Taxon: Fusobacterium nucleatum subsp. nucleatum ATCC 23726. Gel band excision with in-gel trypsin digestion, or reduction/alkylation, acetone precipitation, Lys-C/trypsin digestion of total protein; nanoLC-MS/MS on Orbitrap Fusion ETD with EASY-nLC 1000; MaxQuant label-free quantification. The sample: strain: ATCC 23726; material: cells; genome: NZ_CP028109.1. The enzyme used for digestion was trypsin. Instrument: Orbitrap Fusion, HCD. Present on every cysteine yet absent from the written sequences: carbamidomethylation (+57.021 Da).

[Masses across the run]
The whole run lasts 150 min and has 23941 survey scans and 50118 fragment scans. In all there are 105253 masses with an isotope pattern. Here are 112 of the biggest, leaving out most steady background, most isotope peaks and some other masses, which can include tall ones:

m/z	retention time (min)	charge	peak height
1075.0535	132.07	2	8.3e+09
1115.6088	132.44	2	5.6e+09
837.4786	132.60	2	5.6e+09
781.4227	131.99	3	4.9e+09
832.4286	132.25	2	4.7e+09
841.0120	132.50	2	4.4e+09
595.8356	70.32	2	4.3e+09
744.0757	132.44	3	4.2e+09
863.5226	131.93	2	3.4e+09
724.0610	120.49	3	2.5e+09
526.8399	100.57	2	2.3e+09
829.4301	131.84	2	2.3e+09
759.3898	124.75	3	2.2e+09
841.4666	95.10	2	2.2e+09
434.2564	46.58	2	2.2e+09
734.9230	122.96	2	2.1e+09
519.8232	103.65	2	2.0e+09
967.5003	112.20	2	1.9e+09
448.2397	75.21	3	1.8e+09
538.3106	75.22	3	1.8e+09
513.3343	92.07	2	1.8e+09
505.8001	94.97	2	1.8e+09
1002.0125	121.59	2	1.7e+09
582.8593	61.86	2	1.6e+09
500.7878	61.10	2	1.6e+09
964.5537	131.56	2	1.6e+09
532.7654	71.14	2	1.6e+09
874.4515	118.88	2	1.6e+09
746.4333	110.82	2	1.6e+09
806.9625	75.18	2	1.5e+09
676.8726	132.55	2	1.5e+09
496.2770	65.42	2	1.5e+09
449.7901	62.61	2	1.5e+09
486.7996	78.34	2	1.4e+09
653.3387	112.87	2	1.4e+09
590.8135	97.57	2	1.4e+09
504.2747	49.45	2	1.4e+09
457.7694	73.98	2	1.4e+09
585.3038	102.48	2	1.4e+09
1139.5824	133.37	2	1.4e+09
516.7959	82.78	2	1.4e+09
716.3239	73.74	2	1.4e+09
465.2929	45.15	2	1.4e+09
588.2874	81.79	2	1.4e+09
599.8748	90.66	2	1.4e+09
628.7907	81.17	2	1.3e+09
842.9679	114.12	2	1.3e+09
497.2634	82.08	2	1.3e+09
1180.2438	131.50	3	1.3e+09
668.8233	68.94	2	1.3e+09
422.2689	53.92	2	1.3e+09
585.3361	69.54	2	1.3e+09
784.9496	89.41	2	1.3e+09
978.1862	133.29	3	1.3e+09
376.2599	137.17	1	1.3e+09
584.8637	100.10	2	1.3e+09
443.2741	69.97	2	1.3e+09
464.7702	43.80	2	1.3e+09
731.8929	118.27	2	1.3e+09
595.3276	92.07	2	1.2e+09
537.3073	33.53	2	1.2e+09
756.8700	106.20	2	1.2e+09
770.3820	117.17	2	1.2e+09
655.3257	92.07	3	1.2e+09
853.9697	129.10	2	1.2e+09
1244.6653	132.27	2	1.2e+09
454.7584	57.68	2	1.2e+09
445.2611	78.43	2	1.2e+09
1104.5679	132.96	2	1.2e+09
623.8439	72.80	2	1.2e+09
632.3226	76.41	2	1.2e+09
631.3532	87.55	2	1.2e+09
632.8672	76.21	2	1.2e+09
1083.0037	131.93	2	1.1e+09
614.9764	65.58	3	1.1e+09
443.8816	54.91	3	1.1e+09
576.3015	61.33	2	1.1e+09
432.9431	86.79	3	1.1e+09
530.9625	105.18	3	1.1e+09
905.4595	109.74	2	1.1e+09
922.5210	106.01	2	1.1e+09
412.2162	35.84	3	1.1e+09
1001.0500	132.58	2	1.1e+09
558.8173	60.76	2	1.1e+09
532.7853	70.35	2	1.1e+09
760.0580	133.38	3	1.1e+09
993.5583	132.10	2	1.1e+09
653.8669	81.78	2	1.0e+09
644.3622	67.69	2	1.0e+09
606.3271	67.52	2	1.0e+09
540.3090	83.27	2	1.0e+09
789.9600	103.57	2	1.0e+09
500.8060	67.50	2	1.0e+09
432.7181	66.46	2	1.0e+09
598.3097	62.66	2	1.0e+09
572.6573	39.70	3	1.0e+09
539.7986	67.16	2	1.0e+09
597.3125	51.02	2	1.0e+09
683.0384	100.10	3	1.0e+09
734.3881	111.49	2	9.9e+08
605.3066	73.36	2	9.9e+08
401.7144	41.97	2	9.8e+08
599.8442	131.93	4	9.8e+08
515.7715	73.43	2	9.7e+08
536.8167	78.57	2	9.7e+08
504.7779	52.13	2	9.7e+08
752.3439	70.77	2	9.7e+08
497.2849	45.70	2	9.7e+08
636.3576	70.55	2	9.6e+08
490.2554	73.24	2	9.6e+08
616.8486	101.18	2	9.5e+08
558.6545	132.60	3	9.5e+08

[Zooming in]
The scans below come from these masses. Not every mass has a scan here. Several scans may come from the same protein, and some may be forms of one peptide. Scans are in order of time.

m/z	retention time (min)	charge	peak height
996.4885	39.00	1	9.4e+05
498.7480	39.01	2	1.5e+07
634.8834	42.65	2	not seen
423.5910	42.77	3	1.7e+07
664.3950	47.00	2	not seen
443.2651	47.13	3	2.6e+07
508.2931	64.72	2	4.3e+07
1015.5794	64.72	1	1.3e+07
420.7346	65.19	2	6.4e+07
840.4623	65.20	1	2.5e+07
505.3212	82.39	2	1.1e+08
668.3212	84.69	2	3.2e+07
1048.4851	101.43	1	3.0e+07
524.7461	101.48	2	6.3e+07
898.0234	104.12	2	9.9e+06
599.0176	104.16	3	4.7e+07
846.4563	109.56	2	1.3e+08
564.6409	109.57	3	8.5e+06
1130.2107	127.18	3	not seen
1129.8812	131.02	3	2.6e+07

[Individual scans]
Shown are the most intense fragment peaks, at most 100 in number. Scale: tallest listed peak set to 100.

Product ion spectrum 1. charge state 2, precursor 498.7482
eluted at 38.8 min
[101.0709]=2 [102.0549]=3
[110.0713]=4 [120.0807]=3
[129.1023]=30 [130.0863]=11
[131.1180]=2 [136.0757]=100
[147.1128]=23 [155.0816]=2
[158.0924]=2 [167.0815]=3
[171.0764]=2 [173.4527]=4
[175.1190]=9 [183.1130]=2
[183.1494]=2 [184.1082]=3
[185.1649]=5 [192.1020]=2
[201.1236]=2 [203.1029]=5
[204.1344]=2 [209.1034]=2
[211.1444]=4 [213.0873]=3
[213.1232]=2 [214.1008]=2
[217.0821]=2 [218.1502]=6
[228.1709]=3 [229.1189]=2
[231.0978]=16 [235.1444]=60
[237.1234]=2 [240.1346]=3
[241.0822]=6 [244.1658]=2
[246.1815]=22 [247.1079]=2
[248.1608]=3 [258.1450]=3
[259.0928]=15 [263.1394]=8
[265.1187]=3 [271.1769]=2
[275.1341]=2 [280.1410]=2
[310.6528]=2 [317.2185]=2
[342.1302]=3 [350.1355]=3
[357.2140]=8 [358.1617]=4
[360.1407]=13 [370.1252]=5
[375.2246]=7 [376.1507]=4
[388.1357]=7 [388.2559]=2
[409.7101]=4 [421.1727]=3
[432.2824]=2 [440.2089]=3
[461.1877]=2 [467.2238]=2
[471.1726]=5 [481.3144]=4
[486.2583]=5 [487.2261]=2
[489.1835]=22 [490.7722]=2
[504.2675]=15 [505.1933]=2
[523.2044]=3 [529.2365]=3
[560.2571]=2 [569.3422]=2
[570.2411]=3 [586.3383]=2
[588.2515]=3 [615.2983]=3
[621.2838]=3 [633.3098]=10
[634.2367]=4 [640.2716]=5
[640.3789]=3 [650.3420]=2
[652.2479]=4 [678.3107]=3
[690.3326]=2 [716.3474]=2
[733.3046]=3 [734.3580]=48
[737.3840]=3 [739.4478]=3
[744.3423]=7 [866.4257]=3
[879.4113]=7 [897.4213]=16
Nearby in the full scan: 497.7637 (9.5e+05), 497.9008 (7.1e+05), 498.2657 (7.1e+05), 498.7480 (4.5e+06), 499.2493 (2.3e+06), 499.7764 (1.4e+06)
Identified fragments: 147.1128 [y1 +K] | 246.1815 [y2 +V] | 375.2246 [y3 +E] | 504.2675 [y4 +E] | 633.3098 [y5 +E] | 734.3580 [y6 +T] | 897.4213 [y7 +Y] | 263.1394 [b2 +VY] | 129.1023 [y1-H2O] | 130.0863 [y1-NH3] | 228.1709 [y2-H2O] | 357.2140 [y3-H2O] | 486.2583 [y4-H2O] | 615.2983 [y5-H2O] | 716.3474 [y6-H2O] | 879.4113 [y7-H2O] | 440.2089 [y7-H2O++] | 733.3046 [b6-H2O] | 235.1444 [a2] | 201.1236 [int EV-CO] | 203.1029 [int TE-CO] | 213.0873 [int TE-H2O] | 229.1189 [int EV] | 231.0978 [int TE] | 237.1234 [int YT-CO] | 241.0822 [int EE-H2O] | 247.1079 [int YT-H2O] | 259.0928 [int EE] | 265.1187 [int YT] | 342.1302 [int TEE-H2O] | 358.1617 [int EEV] | 360.1407 [int TEE] | 370.1252 [int EEE-H2O] | 388.1357 [int EEE] | 489.1835 [int TEEE] | 523.2044 [int YTEE] | 102.0549 [imm(E)] | 136.0757 [imm(Y)]
Proposed peptide: VYTEEEVK
Confidence in the match: 99%
Protein: Aminotransferase (aspC, D5RCE4)
Probably co-isolated: KESFDAVAK (2+, m/z 497.76): 218.1502 [y2] | 258.1450 [b2] | 317.2185 [y3] | 388.2559 [y4] | 678.3107 [b6] | 737.3840 [y7] | 866.4257 [y8]

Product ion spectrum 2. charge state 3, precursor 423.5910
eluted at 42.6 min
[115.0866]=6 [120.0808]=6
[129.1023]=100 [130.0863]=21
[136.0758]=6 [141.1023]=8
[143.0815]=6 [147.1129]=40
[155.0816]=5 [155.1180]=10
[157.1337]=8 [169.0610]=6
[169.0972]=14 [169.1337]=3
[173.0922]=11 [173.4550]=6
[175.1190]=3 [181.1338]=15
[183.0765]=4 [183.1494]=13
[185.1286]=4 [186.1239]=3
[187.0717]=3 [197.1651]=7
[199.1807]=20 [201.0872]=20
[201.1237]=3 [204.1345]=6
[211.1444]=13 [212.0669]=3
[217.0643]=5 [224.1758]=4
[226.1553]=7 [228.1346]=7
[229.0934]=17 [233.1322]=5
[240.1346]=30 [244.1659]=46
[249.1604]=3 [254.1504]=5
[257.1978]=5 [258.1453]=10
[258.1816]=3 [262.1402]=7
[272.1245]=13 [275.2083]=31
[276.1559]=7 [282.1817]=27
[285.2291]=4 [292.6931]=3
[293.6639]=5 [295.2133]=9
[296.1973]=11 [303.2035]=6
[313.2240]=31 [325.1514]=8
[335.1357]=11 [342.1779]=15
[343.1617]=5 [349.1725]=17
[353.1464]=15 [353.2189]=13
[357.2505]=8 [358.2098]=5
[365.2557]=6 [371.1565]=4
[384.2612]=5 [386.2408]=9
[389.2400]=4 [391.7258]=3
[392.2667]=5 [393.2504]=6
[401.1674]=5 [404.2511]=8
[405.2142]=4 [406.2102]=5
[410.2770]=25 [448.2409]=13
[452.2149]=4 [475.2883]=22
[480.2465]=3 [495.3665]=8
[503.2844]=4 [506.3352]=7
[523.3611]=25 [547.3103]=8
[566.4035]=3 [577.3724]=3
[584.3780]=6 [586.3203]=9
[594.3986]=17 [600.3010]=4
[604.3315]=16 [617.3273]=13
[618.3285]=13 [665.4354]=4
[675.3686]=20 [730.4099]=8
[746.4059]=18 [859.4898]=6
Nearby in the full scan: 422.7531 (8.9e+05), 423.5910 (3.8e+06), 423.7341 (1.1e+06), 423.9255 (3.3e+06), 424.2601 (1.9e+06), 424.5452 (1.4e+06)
Identified fragments: 147.1129 [y1 +K] | 275.2083 [y2 +K] | 404.2511 [y3 +E] | 475.2883 [y4 +A] | 604.3315 [y5 +E] | 675.3686 [y6 +A] | 746.4059 [y7 +A] | 859.4898 [y8 +L] | 313.2240 [b3 +KLA] | 410.2770 [b4 +P] | 523.3611 [b5 +L] | 594.3986 [b6 +A] | 665.4354 [b7 +A] | 129.1023 [y1-H2O] | 130.0863 [y1-NH3] | 257.1978 [y2-H2O] | 258.1816 [y2-NH3] | 386.2408 [y3-H2O] | 586.3203 [y5-H2O] | 293.6639 [y5-H2O++] | 224.1758 [b2-H2O] | 295.2133 [b3-H2O] | 296.1973 [b3-NH3] | 392.2667 [b4-H2O] | 393.2504 [b4-NH3] | 506.3352 [b5-NH3] | 577.3724 [b6-NH3] | 285.2291 [a3] | 495.3665 [a5] | 566.4035 [a6] | 272.1245 [int AAE] | 282.1817 [int LAP] | 343.1617 [int AAEA] | 353.2189 [int APLA] | 401.1674 [int AEAE]
Proposed peptide: KLAPLAAEAEKK
Confidence in the match: 99%
Protein: Aminotransferase (aspC, D5RCE4)

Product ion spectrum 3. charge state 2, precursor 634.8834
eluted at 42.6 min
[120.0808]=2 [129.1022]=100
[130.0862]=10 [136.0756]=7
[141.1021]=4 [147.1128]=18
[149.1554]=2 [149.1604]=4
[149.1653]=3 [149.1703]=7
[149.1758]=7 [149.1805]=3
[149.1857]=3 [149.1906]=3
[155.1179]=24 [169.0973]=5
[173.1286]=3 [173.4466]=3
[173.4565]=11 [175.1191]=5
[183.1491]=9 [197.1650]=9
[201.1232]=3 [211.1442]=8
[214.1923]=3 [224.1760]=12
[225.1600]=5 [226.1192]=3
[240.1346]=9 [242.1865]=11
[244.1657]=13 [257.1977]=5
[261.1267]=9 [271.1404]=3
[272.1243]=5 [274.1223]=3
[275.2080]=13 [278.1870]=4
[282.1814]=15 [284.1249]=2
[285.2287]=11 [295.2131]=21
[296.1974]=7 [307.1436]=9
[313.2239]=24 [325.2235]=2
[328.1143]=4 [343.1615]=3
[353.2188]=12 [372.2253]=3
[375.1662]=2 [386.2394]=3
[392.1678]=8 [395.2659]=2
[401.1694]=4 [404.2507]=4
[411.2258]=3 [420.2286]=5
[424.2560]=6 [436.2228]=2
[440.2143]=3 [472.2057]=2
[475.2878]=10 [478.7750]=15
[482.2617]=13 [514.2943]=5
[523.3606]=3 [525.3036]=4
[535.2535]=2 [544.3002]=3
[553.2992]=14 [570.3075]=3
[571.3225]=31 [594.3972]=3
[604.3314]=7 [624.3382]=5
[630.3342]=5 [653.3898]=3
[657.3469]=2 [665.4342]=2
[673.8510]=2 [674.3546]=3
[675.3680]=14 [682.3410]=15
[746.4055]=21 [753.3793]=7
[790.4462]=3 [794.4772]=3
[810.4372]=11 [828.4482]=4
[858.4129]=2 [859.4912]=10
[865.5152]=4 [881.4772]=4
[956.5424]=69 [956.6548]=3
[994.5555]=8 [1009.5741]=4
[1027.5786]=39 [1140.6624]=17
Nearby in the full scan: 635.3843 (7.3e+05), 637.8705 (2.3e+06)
The same neutral mass as scan 2, at another charge and at about the same time. The peaks in common include scan 2's y1, y2, y3, y4, y5, y6, y7 and y8.
Identified fragments: 147.1128 [y1 +K] | 275.2080 [y2 +K] | 404.2507 [y3 +E] | 475.2878 [y4 +A] | 604.3314 [y5 +E] | 675.3680 [y6 +A] | 746.4055 [y7 +A] | 859.4912 [y8 +L] | 956.5424 [y9 +P] | 478.7750 [y9++] | 1027.5786 [y10 +A] | 514.2943 [y10++] | 1140.6624 [y11 +L] | 242.1865 [b2 +KL] | 313.2239 [b3 +A] | 523.3606 [b5 +PL] | 594.3972 [b6 +A] | 665.4342 [b7 +A] | 794.4772 [b8 +E] | 865.5152 [b9 +A] | 994.5555 [b10 +E] | 129.1022 [y1-H2O] | 130.0862 [y1-NH3] | 257.1977 [y2-H2O] | 386.2394 [y3-H2O] | 1009.5741 [y10-H2O] | 224.1760 [b2-H2O] | 225.1600 [b2-NH3] | 295.2131 [b3-H2O] | 296.1974 [b3-NH3] | 424.2560 [b9-H2O++] | 214.1923 [a2] | 285.2287 [a3] | 141.1021 [int AP-CO] | 169.0973 [int AP] | 183.1491 [int PL-CO] | 211.1442 [int PL] | 272.1243 [int AAE] | 282.1814 [int LAP] | 343.1615 [int AAEA] | 353.2188 [int APLA] | 395.2659 [int LAPL] | 401.1694 [int AEAE] | 482.2617 [int PLAAE] | 553.2992 [int PLAAEA]
Proposed peptide: KLAPLAAEAEKK
Confidence in the match: 99%
Protein: Aminotransferase (aspC, D5RCE4)

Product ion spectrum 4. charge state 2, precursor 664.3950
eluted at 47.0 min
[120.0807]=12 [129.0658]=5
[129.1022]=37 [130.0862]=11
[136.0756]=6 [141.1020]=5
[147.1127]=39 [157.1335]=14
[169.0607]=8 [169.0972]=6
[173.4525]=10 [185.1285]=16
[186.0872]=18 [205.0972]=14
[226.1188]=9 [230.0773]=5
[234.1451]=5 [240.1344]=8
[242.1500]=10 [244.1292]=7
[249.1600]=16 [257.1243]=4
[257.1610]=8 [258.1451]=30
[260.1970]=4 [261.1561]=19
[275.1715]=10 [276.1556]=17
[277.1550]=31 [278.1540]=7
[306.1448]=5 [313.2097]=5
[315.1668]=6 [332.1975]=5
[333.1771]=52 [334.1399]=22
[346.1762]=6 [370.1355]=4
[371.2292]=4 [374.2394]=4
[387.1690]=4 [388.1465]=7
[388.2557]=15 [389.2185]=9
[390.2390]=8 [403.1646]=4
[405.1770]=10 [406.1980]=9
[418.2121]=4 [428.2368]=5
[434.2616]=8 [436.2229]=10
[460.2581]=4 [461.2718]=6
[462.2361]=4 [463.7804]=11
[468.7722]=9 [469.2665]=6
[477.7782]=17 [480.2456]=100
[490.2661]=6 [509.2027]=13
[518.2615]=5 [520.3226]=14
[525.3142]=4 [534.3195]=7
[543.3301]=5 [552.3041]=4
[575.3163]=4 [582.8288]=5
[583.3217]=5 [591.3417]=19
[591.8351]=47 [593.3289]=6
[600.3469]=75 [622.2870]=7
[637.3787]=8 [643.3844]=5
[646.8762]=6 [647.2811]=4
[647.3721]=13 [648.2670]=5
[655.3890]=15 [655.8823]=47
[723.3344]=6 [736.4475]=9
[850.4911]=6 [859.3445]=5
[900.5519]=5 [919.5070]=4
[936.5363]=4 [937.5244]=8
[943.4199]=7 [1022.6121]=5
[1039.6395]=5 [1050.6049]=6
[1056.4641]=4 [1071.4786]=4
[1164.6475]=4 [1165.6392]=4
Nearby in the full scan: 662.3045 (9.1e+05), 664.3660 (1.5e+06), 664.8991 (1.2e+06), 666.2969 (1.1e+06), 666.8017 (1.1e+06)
Identified fragments: 147.1127 [y1 +K] | 261.1561 [y2 +N] | 374.2394 [y3 +L] | 461.2718 [y4 +S] | 575.3163 [y5 +N] | 900.5519 [y8 +IIV] | 313.2097 [b2 +RR] | 428.2368 [b3 +D] | 434.2616 [b7++] | 477.7782 [b8++ +S] | 534.3195 [b9++ +L] | 591.3417 [b10++ +N] | 129.1022 [y1-H2O] | 130.0862 [y1-NH3] | 244.1292 [y2-NH3] | 637.3787 [b5-NH3] | 736.4475 [b6-NH3] | 850.4911 [b7-NH3] | 936.5363 [b8-H2O] | 937.5244 [b8-NH3] | 468.7722 [b8-H2O++] | 469.2665 [b8-NH3++] | 1050.6049 [b9-NH3] | 525.3142 [b9-H2O++] | 1164.6475 [b10-NH3] | 582.8288 [b10-NH3++] | 655.3890 [precursor-H2O++] | 655.8823 [precursor-NH3++] | 315.1668 [int NSL]
Proposed peptide: RRDIIVNSLNK
Confidence in the match: 99%
Protein: Aminotransferase (aspC, D5RCE4)

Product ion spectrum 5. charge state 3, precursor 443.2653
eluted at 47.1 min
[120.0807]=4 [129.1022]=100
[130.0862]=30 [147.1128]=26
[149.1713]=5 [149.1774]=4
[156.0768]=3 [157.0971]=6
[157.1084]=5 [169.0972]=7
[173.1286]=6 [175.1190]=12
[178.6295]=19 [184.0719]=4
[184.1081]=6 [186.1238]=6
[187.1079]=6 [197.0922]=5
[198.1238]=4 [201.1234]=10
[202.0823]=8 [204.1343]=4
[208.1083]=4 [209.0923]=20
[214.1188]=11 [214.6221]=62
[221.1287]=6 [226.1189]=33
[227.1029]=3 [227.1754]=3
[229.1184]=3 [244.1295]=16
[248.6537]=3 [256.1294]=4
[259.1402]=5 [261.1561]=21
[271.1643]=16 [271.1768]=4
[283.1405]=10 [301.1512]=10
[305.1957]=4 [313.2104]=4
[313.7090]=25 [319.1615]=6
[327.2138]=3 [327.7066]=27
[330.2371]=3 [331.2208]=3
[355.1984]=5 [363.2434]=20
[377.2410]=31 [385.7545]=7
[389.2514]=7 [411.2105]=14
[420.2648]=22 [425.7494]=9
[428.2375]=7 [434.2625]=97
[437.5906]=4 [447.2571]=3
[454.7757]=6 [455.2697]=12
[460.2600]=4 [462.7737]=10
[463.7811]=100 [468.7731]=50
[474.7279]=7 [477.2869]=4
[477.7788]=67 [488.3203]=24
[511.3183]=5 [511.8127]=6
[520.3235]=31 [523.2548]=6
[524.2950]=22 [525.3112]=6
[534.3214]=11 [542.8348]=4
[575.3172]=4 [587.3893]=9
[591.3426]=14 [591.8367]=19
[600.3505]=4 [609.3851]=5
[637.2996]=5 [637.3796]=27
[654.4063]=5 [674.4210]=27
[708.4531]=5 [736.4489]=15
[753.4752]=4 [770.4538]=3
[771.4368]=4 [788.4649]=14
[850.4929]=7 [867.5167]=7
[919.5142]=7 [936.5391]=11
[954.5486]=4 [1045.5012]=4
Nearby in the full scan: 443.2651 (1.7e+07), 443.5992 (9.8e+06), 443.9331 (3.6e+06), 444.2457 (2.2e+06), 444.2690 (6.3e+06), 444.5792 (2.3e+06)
The same neutral mass as scan 4, at another charge and at about the same time. The peaks in common include scan 4's b3, b7++, b8++, b9++, b10++, y1, y2 and y5.
Identified fragments: 147.1128 [y1 +K] | 261.1561 [y2 +N] | 575.3172 [y5 +NSL] | 313.2104 [b2 +RR] | 157.1084 [b2++] | 428.2375 [b3 +D] | 214.6221 [b3++] | 271.1643 [b4++ +I] | 654.4063 [b5 +I] | 327.7066 [b5++] | 753.4752 [b6 +V] | 377.2410 [b6++] | 867.5167 [b7 +N] | 434.2625 [b7++] | 954.5486 [b8 +S] | 477.7788 [b8++] | 534.3214 [b9++ +L] | 591.3426 [b10++ +N] | 129.1022 [y1-H2O] | 130.0862 [y1-NH3] | 244.1295 [y2-NH3] | 411.2105 [b3-NH3] | 524.2950 [b4-NH3] | 637.3796 [b5-NH3] | 736.4489 [b6-NH3] | 850.4929 [b7-NH3] | 425.7494 [b7-NH3++] | 936.5391 [b8-H2O] | 468.7731 [b8-H2O++] | 525.3112 [b9-H2O++] | 437.5906 [precursor-NH3+++] | 173.1286 [int SL-CO] | 184.0719 [int NS-H2O] | 186.1238 [int VN-CO] | 201.1234 [int SL] | 202.0823 [int NS] | 214.1188 [int VN] | 227.1754 [int II] | 229.1184 [int DI] | 283.1405 [int VNS-H2O] | 301.1512 [int VNS]
Proposed peptide: RRDIIVNSLNK
Confidence in the match: 99%
Protein: Aminotransferase (aspC, D5RCE4)

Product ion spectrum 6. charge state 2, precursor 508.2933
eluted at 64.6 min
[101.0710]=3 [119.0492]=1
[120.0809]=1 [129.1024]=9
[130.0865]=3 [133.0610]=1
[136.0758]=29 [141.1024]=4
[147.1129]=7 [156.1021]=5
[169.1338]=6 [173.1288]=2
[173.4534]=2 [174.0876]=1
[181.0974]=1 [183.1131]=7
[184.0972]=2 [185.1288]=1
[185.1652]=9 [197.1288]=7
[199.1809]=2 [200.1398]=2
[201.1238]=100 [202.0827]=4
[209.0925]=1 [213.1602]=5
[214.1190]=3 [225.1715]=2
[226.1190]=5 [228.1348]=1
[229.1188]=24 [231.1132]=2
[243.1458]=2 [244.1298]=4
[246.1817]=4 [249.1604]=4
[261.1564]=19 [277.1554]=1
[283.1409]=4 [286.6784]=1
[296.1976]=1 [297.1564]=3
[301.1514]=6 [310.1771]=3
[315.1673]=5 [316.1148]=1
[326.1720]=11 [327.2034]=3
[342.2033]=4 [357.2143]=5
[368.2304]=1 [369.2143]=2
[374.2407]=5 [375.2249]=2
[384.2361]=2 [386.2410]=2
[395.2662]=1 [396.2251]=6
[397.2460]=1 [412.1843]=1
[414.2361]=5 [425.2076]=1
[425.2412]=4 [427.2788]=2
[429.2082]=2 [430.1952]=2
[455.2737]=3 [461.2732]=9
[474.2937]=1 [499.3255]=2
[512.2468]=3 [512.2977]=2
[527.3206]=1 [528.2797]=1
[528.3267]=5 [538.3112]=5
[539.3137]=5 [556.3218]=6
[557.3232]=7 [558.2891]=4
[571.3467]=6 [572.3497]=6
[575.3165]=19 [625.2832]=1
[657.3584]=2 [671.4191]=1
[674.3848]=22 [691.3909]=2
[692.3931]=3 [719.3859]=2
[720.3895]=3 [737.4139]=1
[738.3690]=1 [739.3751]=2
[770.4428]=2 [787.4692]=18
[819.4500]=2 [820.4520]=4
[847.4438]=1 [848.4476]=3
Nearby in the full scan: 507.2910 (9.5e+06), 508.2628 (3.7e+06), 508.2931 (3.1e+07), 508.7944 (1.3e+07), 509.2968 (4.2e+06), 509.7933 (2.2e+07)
Against scan 5, the neutral mass is about 312.20 Da lighter. Recurring here: scan 5's y1, y2 and y5. Shifted by that mass: that scan's b5 to 342.2033 (b3 here).
Identified fragments: 147.1129 [y1 +K] | 261.1564 [y2 +N] | 374.2407 [y3 +L] | 461.2732 [y4 +S] | 575.3165 [y5 +N] | 674.3848 [y6 +V] | 787.4692 [y7 +I] | 229.1188 [b2 +DI] | 342.2033 [b3 +I] | 129.1024 [y1-H2O] | 130.0865 [y1-NH3] | 243.1458 [y2-H2O] | 244.1298 [y2-NH3] | 357.2143 [y3-NH3] | 558.2891 [y5-NH3] | 657.3584 [y6-NH3] | 770.4428 [y7-NH3] | 737.4139 [b7-H2O] | 201.1238 [a2] | 174.0876 [int NS-CO] | 185.1652 [int IV-CO] | 200.1398 [int LN-CO] | 202.0827 [int NS] | 213.1602 [int IV] | 214.1190 [int VN] | 228.1348 [int LN] | 283.1409 [int VNS-H2O] | 297.1564 [int NSL-H2O] | 301.1514 [int VNS] | 315.1673 [int NSL] | 327.2034 [int IVN] | 414.2361 [int IVNS] | 429.2082 [int NSLN]
Proposed peptide: DIIVNSLNK
Confidence in the match: 99%
Protein: Aminotransferase (aspC, D5RCE4)

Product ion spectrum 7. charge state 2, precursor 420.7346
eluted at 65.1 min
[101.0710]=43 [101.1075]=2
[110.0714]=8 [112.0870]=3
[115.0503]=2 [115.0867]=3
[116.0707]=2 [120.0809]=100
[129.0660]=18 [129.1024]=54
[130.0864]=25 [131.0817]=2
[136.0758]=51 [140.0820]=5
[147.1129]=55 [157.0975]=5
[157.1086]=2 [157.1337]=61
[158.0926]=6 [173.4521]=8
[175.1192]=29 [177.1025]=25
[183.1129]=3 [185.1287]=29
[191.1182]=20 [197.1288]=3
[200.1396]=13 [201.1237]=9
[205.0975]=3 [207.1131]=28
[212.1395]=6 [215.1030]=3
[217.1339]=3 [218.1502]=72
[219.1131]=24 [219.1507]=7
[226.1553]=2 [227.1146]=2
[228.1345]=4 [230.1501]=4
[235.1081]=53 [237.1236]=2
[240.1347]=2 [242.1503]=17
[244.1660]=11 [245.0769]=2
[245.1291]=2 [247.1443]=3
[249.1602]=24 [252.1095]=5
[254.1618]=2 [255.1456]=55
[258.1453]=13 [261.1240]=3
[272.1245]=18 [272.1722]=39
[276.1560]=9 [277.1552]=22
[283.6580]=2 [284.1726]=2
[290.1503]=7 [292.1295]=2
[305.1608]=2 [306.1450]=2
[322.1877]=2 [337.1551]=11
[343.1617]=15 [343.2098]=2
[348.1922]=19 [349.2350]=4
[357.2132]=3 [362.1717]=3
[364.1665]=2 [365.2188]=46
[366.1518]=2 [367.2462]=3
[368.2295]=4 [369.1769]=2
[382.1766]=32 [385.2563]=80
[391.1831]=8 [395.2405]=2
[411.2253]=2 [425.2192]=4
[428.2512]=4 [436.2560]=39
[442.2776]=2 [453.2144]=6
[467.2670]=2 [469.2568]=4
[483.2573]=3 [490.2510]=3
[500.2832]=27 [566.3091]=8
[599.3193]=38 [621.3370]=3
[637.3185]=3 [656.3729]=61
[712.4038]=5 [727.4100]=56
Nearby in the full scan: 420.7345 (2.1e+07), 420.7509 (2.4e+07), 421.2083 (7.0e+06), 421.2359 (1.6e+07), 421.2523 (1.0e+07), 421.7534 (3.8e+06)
Identified fragments: 147.1129 [y1 +K] | 218.1502 [y2 +A] | 365.2188 [y3 +F] | 436.2560 [y4 +A] | 599.3193 [y5 +Y] | 712.4038 [y6 +I] | 129.0660 [b2 +GA] | 242.1503 [b3 +I] | 129.1024 [y1-H2O] | 130.0864 [y1-NH3] | 200.1396 [y2-H2O] | 201.1237 [y2-NH3] | 348.1922 [y3-NH3] | 101.0710 [a2] | 290.1503 [int AFA] | 382.1766 [int YAF] | 453.2144 [int YAFA] | 101.1075 [imm(K)] | 120.0809 [imm(F)] | 136.0758 [imm(Y)]
Proposed peptide: GAIYAFAK
Confidence in the match: 99%
Protein: Aminotransferase (aspC, D5RCE4)

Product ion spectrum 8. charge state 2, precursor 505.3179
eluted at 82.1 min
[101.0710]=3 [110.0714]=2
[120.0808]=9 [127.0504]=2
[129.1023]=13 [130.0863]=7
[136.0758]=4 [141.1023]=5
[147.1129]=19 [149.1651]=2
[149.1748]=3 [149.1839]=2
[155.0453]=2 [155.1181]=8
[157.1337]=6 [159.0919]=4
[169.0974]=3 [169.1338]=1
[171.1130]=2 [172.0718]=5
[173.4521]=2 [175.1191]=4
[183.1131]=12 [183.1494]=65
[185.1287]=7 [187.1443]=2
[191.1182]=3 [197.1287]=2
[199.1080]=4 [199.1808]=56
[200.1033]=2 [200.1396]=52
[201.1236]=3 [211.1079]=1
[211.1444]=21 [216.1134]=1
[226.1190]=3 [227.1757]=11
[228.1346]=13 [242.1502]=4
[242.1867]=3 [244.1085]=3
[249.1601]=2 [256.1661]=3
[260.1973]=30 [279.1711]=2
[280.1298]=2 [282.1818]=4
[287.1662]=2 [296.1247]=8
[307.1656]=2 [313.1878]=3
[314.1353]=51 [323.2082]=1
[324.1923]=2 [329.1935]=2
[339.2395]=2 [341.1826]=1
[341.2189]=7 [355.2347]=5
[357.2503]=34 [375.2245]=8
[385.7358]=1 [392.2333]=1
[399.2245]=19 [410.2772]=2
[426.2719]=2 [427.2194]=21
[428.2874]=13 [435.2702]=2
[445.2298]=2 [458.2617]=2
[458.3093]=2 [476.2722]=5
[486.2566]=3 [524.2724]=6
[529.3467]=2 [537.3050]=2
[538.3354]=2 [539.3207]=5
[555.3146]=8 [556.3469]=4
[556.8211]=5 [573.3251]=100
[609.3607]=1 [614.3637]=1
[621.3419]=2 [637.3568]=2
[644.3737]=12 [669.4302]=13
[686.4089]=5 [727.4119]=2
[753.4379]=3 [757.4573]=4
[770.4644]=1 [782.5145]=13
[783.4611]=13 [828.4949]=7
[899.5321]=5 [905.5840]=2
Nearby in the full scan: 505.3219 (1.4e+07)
Identified fragments: 147.1129 [y1 +K] | 260.1973 [y2 +I] | 375.2245 [y3 +D] | 476.2722 [y4 +T] | 573.3251 [y5 +P] | 287.1662 [y5++] | 686.4089 [y6 +I] | 783.4611 [y7 +P] | 392.2333 [y7++] | 227.1757 [b2 +II] | 129.1023 [y1-H2O] | 130.0863 [y1-NH3] | 242.1867 [y2-H2O] | 458.2617 [y4-H2O] | 555.3146 [y5-H2O] | 199.1808 [a2] | 296.1247 [int PTD-H2O] | 314.1353 [int PTD] | 427.2194 [int IPTD] | 524.2724 [int PIPTD] | 637.3568 [int PIPTDI]
Proposed peptide: IIPIPTDIK
Confidence in the match: 99%
Protein: Aminotransferase (aspC, D5RCE4)

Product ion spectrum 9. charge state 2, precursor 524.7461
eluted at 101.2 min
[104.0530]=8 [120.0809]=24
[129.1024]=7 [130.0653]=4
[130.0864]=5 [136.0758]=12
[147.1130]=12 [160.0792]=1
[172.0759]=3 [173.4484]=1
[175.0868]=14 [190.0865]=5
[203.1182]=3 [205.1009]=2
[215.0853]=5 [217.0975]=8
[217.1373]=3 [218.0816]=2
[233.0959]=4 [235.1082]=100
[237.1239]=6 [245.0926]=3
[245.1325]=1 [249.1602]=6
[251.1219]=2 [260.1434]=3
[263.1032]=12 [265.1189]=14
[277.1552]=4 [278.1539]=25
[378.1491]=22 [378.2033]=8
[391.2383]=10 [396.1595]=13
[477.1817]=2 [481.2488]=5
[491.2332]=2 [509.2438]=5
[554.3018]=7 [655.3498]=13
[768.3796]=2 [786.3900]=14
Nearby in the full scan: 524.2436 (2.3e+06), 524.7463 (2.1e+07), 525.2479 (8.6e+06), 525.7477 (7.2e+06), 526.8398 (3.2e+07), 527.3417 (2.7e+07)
Identified fragments: 147.1130 [y1 +K] | 278.1539 [y2 +M] | 391.2383 [y3 +I] | 554.3018 [y4 +Y] | 655.3498 [y5 +T] | 786.3900 [y6 +M] | 263.1032 [b2 +DF] | 129.1024 [y1-H2O] | 130.0864 [y1-NH3] | 260.1434 [y2-H2O] | 768.3796 [y6-H2O] | 245.0926 [b2-H2O] | 477.1817 [b4-H2O] | 235.1082 [a2] | 205.1009 [int MT-CO] | 215.0853 [int MT-H2O] | 217.1373 [int IM-CO] | 233.0959 [int MT] | 237.1239 [int TY-CO] | 245.1325 [int IM] | 249.1602 [int YI-CO] | 265.1189 [int TY] | 277.1552 [int YI] | 378.1491 [int MTY-H2O] | 378.2033 [int TYI] | 396.1595 [int MTY] | 509.2438 [int MTYI] | 104.0530 [imm(M)] | 120.0809 [imm(F)] | 136.0758 [imm(Y)]
Proposed peptide: DFMTYIMK
Confidence in the match: 99%
Protein: Aminotransferase (aspC, D5RCE4)

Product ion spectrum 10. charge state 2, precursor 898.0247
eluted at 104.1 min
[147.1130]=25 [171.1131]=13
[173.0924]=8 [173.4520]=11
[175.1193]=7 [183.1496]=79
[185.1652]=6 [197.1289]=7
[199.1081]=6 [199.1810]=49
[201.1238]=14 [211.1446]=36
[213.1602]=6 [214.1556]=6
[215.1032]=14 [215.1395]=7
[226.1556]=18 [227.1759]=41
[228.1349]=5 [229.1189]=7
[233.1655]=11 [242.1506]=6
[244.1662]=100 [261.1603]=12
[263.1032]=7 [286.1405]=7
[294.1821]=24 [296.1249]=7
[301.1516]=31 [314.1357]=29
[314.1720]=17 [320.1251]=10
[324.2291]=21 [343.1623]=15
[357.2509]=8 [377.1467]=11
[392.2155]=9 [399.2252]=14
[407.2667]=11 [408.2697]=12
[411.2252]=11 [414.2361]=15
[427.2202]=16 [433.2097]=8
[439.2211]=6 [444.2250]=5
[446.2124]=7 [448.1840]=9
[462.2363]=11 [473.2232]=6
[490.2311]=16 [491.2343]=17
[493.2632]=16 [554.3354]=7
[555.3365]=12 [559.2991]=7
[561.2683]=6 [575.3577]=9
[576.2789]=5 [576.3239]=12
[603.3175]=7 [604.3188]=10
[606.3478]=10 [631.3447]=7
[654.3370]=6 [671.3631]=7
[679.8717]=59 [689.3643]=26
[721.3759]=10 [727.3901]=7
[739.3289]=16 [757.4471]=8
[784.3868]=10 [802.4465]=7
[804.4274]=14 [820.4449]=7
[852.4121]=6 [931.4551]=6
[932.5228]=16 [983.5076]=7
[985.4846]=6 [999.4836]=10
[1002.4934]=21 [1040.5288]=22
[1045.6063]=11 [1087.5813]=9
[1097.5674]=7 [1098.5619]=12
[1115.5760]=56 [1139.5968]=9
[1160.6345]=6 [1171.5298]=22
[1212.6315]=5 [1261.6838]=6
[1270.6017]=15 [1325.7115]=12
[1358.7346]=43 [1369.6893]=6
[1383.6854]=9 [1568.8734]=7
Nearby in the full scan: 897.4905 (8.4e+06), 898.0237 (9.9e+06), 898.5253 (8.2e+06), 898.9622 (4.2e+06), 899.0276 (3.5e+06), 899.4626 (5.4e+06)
Against scan 8, the neutral mass is about 785.41 Da heavier. Recurring here: scan 8's b2 and y1. Moved by the same mass, divided by the ion's charge: that scan's y2 to 1045.6063 (y9 here), y3 to 1160.6345 (y10 here), y4 to 1261.6838 (y11 here), y5 to 1358.7346 (y12 here), y5++ to 679.8717 (y12++ here).
Identified fragments: 147.1130 [y1 +K] | 244.1662 [y2 +P] | 357.2509 [y3 +L] | 575.3577 [y5 +FA] | 804.4274 [y7 +ND] | 932.5228 [y8 +K] | 1045.6063 [y9 +I] | 1160.6345 [y10 +D] | 1261.6838 [y11 +T] | 631.3447 [y11++] | 1358.7346 [y12 +P] | 679.8717 [y12++] | 1568.8734 [y14 +PI] | 227.1759 [b2 +II] | 324.2291 [b3 +P] | 226.1556 [y2-H2O] | 671.3631 [y12-NH3++] | 199.1810 [a2] | 296.1249 [int PTD-H2O] | 314.1357 [int PTD] | 377.1467 [int NDF] | 427.2202 [int IPTD] | 448.1840 [int NDFA]
Proposed peptide: IIPIPTDIKNDFALPK
Confidence in the match: 99%
Protein: Aminotransferase (aspC, D5RCE4)
Probably co-isolated: VDVLTEVGYVDITGTSK (2+, m/z 898.47): 215.1032 [b2] | 314.1720 [b3] | 392.2155 [y4] | 493.2632 [y5] | 606.3478 [y6] | 721.3759 [y7] | 820.4449 [y8] | 983.5076 [y9] | 1040.5288 [y10] | 1139.5968 [y11] | 1369.6893 [y13]

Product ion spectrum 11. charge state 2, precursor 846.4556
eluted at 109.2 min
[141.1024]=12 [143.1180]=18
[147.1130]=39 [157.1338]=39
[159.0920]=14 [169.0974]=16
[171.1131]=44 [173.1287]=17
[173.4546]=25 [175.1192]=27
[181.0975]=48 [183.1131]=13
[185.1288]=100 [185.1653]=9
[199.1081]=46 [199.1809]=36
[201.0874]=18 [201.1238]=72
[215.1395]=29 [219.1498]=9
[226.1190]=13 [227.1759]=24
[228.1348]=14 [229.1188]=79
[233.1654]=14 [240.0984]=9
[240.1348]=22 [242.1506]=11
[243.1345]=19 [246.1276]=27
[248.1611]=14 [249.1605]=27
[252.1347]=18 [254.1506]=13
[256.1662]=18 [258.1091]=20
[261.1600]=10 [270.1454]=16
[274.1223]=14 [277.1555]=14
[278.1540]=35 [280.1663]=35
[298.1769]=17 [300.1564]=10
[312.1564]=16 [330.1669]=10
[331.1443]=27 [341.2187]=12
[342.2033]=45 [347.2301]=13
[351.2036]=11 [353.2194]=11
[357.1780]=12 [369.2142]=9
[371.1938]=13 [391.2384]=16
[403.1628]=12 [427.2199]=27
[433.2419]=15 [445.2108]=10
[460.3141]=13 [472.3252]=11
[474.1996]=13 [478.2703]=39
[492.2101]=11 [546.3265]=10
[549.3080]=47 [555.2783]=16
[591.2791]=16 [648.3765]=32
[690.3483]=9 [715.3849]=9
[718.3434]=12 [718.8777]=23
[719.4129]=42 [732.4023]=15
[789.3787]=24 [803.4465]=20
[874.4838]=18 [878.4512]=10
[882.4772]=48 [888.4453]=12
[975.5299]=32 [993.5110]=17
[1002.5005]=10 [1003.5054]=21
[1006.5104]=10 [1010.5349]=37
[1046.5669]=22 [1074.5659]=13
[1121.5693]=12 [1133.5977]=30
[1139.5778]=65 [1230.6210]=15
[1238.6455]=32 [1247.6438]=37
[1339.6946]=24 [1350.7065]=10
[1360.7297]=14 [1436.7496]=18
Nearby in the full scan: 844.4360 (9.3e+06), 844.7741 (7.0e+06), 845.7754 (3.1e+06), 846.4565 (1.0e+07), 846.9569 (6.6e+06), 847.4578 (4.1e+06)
Identified fragments: 147.1130 [y1 +K] | 278.1540 [y2 +M] | 391.2384 [y3 +L] | 478.2703 [y4 +S] | 549.3080 [y5 +A] | 648.3765 [y6 +V] | 719.4129 [y7 +A] | 882.4772 [y8 +Y] | 1010.5349 [y9 +Q] | 1139.5778 [y10 +E] | 1238.6455 [y11 +V] | 1339.6946 [y12 +T] | 1436.7496 [y13 +P] | 718.8777 [y13++] | 185.1288 [b2 +LA] | 256.1662 [b3 +A] | 353.2194 [b4 +P] | 993.5110 [y9-NH3] | 1121.5693 [y10-H2O] | 157.1338 [a2] | 240.1348 [int AAP] | 242.1506 [int AVA] | 252.1347 [int APT-H2O] | 270.1454 [int APT] | 280.1663 [int PTV-H2O] | 298.1769 [int PTV] | 312.1564 [int TVE-H2O] | 330.1669 [int TVE] | 357.1780 [int VEQ] | 369.2142 [int APTV] | 427.2199 [int PTVE] | 492.2101 [int EQYA] | 555.2783 [int PTVEQ] | 718.3434 [int PTVEQY]
Proposed peptide: LAAPTVEQYAVASLMK
Confidence in the match: 99%
Protein: Aminotransferase (aspC, D5RCE4)

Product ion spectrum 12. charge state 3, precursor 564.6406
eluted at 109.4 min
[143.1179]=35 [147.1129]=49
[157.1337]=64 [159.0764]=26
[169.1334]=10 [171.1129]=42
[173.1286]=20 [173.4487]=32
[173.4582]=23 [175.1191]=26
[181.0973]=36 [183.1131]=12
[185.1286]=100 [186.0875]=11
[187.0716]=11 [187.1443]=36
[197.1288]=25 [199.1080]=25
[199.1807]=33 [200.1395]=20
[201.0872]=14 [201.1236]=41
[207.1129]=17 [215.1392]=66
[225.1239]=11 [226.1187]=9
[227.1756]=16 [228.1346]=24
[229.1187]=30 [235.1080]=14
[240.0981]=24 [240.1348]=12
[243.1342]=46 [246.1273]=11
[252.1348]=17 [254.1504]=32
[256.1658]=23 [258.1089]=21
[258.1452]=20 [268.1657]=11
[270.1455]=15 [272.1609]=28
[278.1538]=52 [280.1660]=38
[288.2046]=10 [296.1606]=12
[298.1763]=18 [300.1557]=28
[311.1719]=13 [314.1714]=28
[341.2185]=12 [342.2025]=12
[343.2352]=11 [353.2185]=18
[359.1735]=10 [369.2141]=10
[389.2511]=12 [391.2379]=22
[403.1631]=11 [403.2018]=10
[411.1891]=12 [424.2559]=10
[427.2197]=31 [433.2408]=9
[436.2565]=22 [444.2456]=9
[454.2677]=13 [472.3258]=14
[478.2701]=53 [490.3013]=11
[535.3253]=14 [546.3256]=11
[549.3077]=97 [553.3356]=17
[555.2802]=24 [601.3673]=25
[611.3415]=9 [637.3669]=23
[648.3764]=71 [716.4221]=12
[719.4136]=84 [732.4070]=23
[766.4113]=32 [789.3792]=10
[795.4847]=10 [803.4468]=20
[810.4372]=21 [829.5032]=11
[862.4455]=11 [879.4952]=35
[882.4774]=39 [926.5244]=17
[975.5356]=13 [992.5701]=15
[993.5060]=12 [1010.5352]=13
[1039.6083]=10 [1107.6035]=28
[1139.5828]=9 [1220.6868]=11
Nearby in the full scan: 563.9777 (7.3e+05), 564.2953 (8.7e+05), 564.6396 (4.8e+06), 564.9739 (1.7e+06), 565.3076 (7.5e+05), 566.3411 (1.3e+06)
Same neutral mass as scan 11, in a different charge state and at about the same time. The peaks in common include that scan's y3, y4, y5, y6, y7, y8, y9 and y10.
Identified fragments: 147.1129 [y1 +K] | 278.1538 [y2 +M] | 391.2379 [y3 +L] | 478.2701 [y4 +S] | 549.3077 [y5 +A] | 648.3764 [y6 +V] | 719.4136 [y7 +A] | 882.4774 [y8 +Y] | 1010.5352 [y9 +Q] | 1139.5828 [y10 +E] | 185.1286 [b2 +LA] | 256.1658 [b3 +A] | 353.2185 [b4 +P] | 454.2677 [b5 +T] | 553.3356 [b6 +V] | 810.4372 [b8 +EQ] | 993.5060 [y9-NH3] | 436.2565 [b5-H2O] | 535.3253 [b6-H2O] | 157.1337 [a2] | 240.1348 [int AAP] | 252.1348 [int APT-H2O] | 254.1504 [int ASL-H2O] | 258.1452 [int VAS] | 270.1455 [int APT] | 272.1609 [int ASL] | 280.1660 [int PTV-H2O] | 298.1763 [int PTV] | 369.2141 [int APTV] | 403.2018 [int ASLM] | 427.2197 [int PTVE] | 555.2802 [int PTVEQ]
Proposed peptide: LAAPTVEQYAVASLMK
Confidence in the match: 99%
Protein: Aminotransferase (aspC, D5RCE4)

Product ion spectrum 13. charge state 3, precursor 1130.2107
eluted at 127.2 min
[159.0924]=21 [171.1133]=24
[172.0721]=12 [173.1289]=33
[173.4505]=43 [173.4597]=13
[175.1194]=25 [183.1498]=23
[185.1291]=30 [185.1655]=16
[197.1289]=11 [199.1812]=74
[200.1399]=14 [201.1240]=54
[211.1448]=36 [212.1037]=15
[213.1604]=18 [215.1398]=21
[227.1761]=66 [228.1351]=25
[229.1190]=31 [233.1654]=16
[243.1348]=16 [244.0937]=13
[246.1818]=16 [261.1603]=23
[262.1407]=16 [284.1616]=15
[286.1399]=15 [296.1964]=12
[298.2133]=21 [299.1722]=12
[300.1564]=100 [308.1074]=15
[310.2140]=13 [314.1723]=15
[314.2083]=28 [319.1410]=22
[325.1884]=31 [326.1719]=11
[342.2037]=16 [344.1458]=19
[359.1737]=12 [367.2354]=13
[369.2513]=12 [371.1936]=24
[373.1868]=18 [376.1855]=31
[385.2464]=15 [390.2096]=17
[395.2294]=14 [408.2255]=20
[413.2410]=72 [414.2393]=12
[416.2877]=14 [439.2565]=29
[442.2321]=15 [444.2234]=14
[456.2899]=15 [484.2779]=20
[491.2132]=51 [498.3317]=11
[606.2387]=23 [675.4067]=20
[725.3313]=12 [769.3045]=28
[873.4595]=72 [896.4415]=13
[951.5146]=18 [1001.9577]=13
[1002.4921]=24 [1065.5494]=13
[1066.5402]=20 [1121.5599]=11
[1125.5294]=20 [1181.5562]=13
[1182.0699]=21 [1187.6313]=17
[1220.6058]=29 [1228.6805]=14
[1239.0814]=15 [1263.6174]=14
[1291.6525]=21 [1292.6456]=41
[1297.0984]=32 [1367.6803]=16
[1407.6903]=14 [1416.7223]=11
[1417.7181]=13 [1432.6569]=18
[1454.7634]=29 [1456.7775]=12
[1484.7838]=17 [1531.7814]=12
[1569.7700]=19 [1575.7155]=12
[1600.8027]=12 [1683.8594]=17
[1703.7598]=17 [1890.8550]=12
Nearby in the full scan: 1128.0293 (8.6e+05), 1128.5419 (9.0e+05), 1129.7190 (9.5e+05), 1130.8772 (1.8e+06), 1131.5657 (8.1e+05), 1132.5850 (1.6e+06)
Identified fragments: 262.1407 [y2 +DK] | 376.1855 [y3 +N] | 491.2132 [y4 +D] | 606.2387 [y5 +D] | 769.3045 [y6 +Y] | 1703.7598 [y13] | 1001.9577 [y16++ +IAD] | 1239.0814 [y20++] | 227.1761 [b2 +LL] | 298.2133 [b3 +A] | 413.2410 [b4 +D] | 395.2294 [b4-H2O] | 199.1812 [a2] | 385.2464 [a4] | 300.1564 [int LAD] | 344.1458 [int N[+0.9840]DL] | 371.1936 [int ADLA]
Proposed peptide: LLADLAAEN[+0.9840]DLFVIADEPYREFIYDDNDK
Confidence in the match: 35%
Alternatives: something else - 65%
Protein: Aminotransferase (aspC, D5RCE4), if the peptide is right

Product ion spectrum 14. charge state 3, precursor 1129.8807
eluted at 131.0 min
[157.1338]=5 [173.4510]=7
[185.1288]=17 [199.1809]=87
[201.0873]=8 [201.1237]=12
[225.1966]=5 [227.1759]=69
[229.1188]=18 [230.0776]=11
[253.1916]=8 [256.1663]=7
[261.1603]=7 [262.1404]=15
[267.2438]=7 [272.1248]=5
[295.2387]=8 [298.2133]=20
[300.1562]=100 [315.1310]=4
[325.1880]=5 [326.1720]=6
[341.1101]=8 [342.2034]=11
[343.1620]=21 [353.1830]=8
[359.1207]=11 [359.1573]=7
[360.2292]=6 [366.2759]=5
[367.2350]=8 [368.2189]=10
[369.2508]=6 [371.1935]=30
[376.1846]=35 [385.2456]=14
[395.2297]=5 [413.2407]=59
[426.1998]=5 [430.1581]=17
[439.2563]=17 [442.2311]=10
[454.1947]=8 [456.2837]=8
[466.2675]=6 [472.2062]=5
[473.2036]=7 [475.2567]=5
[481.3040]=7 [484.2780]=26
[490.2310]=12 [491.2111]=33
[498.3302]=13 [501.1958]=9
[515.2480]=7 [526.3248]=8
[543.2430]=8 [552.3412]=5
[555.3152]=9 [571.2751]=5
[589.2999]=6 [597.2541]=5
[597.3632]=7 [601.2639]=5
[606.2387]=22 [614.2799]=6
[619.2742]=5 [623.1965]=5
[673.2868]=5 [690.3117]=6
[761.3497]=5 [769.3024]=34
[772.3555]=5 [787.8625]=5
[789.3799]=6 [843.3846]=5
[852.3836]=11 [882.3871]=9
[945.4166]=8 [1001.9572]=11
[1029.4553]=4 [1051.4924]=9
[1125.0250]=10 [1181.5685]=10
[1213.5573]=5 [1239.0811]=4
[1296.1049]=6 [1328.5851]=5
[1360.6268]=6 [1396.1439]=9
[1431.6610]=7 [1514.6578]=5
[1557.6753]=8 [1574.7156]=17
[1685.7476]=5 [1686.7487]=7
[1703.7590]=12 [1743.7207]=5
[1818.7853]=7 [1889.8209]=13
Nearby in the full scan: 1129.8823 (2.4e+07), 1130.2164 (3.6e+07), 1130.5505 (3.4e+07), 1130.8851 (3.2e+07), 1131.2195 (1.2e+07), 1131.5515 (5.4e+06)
Identified fragments: 262.1404 [y2 +DK] | 376.1846 [y3 +N] | 491.2111 [y4 +D] | 606.2387 [y5 +D] | 769.3024 [y6 +Y] | 882.3871 [y7 +I] | 1029.4553 [y8 +F] | 1574.7156 [y12] | 787.8625 [y12++] | 1703.7590 [y13 +E] | 852.3836 [y13++] | 1818.7853 [y14 +D] | 1889.8209 [y15 +A] | 945.4166 [y15++] | 1001.9572 [y16++ +I] | 1051.4924 [y17++ +V] | 1125.0250 [y18++ +F] | 1181.5685 [y19++ +L] | 1239.0811 [y20++ +D] | 1296.1049 [y21++ +N] | 1360.6268 [y22++ +E] | 1396.1439 [y23++ +A] | 1431.6610 [y24++ +A] | 227.1759 [b2 +LL] | 298.2133 [b3 +A] | 413.2407 [b4 +D] | 526.3248 [b5 +L] | 597.3632 [b6 +A] | 359.1573 [y3-NH3] | 473.2036 [y4-H2O] | 1685.7476 [y13-H2O] | 843.3846 [y13-H2O++] | 395.2297 [b4-H2O] | 199.1809 [a2] | 385.2456 [a4] | 498.3302 [a5] | 157.1338 [int LA-CO] | 185.1288 [int LA] | 201.0873 [int AE] | 201.1237 [int DL-CO] | 229.1188 [int DL] | 230.0776 [int ND] | 256.1663 [int LAA] | 261.1603 [int LF] | 272.1248 [int AAE] | 300.1562 [int LAD] | 315.1310 [int AEN] | 341.1101 [int END-H2O] | 343.1620 [int NDL] | 359.1207 [int END] | 360.2292 [int LFV] | 371.1935 [int ADLA] | 430.1581 [int AEND] | 472.2062 [int ENDL] | 475.2567 [int DLFV] | 490.2310 [int NDLF] | 1686.7487 [y13-H2O isotope]
Proposed peptide: LLADLAAENDLFVIADEPYREFIYDDNDK
Confidence in the match: 99%
Protein: Aminotransferase (aspC, D5RCE4)

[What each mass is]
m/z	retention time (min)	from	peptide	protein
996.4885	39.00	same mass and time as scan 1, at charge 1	VYTEEEVK	aspC
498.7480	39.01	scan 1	VYTEEEVK	aspC
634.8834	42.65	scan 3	KLAPLAAEAEKK	aspC
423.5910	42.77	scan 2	KLAPLAAEAEKK	aspC
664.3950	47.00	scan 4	RRDIIVNSLNK	aspC
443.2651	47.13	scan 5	RRDIIVNSLNK	aspC
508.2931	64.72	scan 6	DIIVNSLNK	aspC
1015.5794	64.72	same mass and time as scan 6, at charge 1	DIIVNSLNK	aspC
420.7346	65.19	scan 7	GAIYAFAK	aspC
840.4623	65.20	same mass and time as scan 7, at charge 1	GAIYAFAK	aspC
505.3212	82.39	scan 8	IIPIPTDIK	aspC
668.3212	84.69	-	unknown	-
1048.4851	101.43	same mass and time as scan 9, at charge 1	DFMTYIMK	aspC
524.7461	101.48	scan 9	DFMTYIMK	aspC
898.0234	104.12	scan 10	IIPIPTDIKNDFALPK	aspC
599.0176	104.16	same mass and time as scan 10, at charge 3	IIPIPTDIKNDFALPK	aspC
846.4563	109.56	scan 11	LAAPTVEQYAVASLMK	aspC
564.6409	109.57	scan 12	LAAPTVEQYAVASLMK	aspC
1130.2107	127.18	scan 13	LLADLAAEN[+0.9840]DLFVIADEPYREFIYDDNDK (only a guess)	aspC, if the peptide is right
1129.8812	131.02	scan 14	LLADLAAENDLFVIADEPYREFIYDDNDK	aspC

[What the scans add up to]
- Scans 1, 2, 3, 4, 5, 6, 7, 8, 9, 10, 11, 12 and 14: 10 peptides of Aminotransferase (aspC, D5RCE4). These scans cover residues 17-28, 136-151, 178-214, 254-261, 267-282, 298-308 and 319-326 of its 396 residues. Scan 13 may belong here too.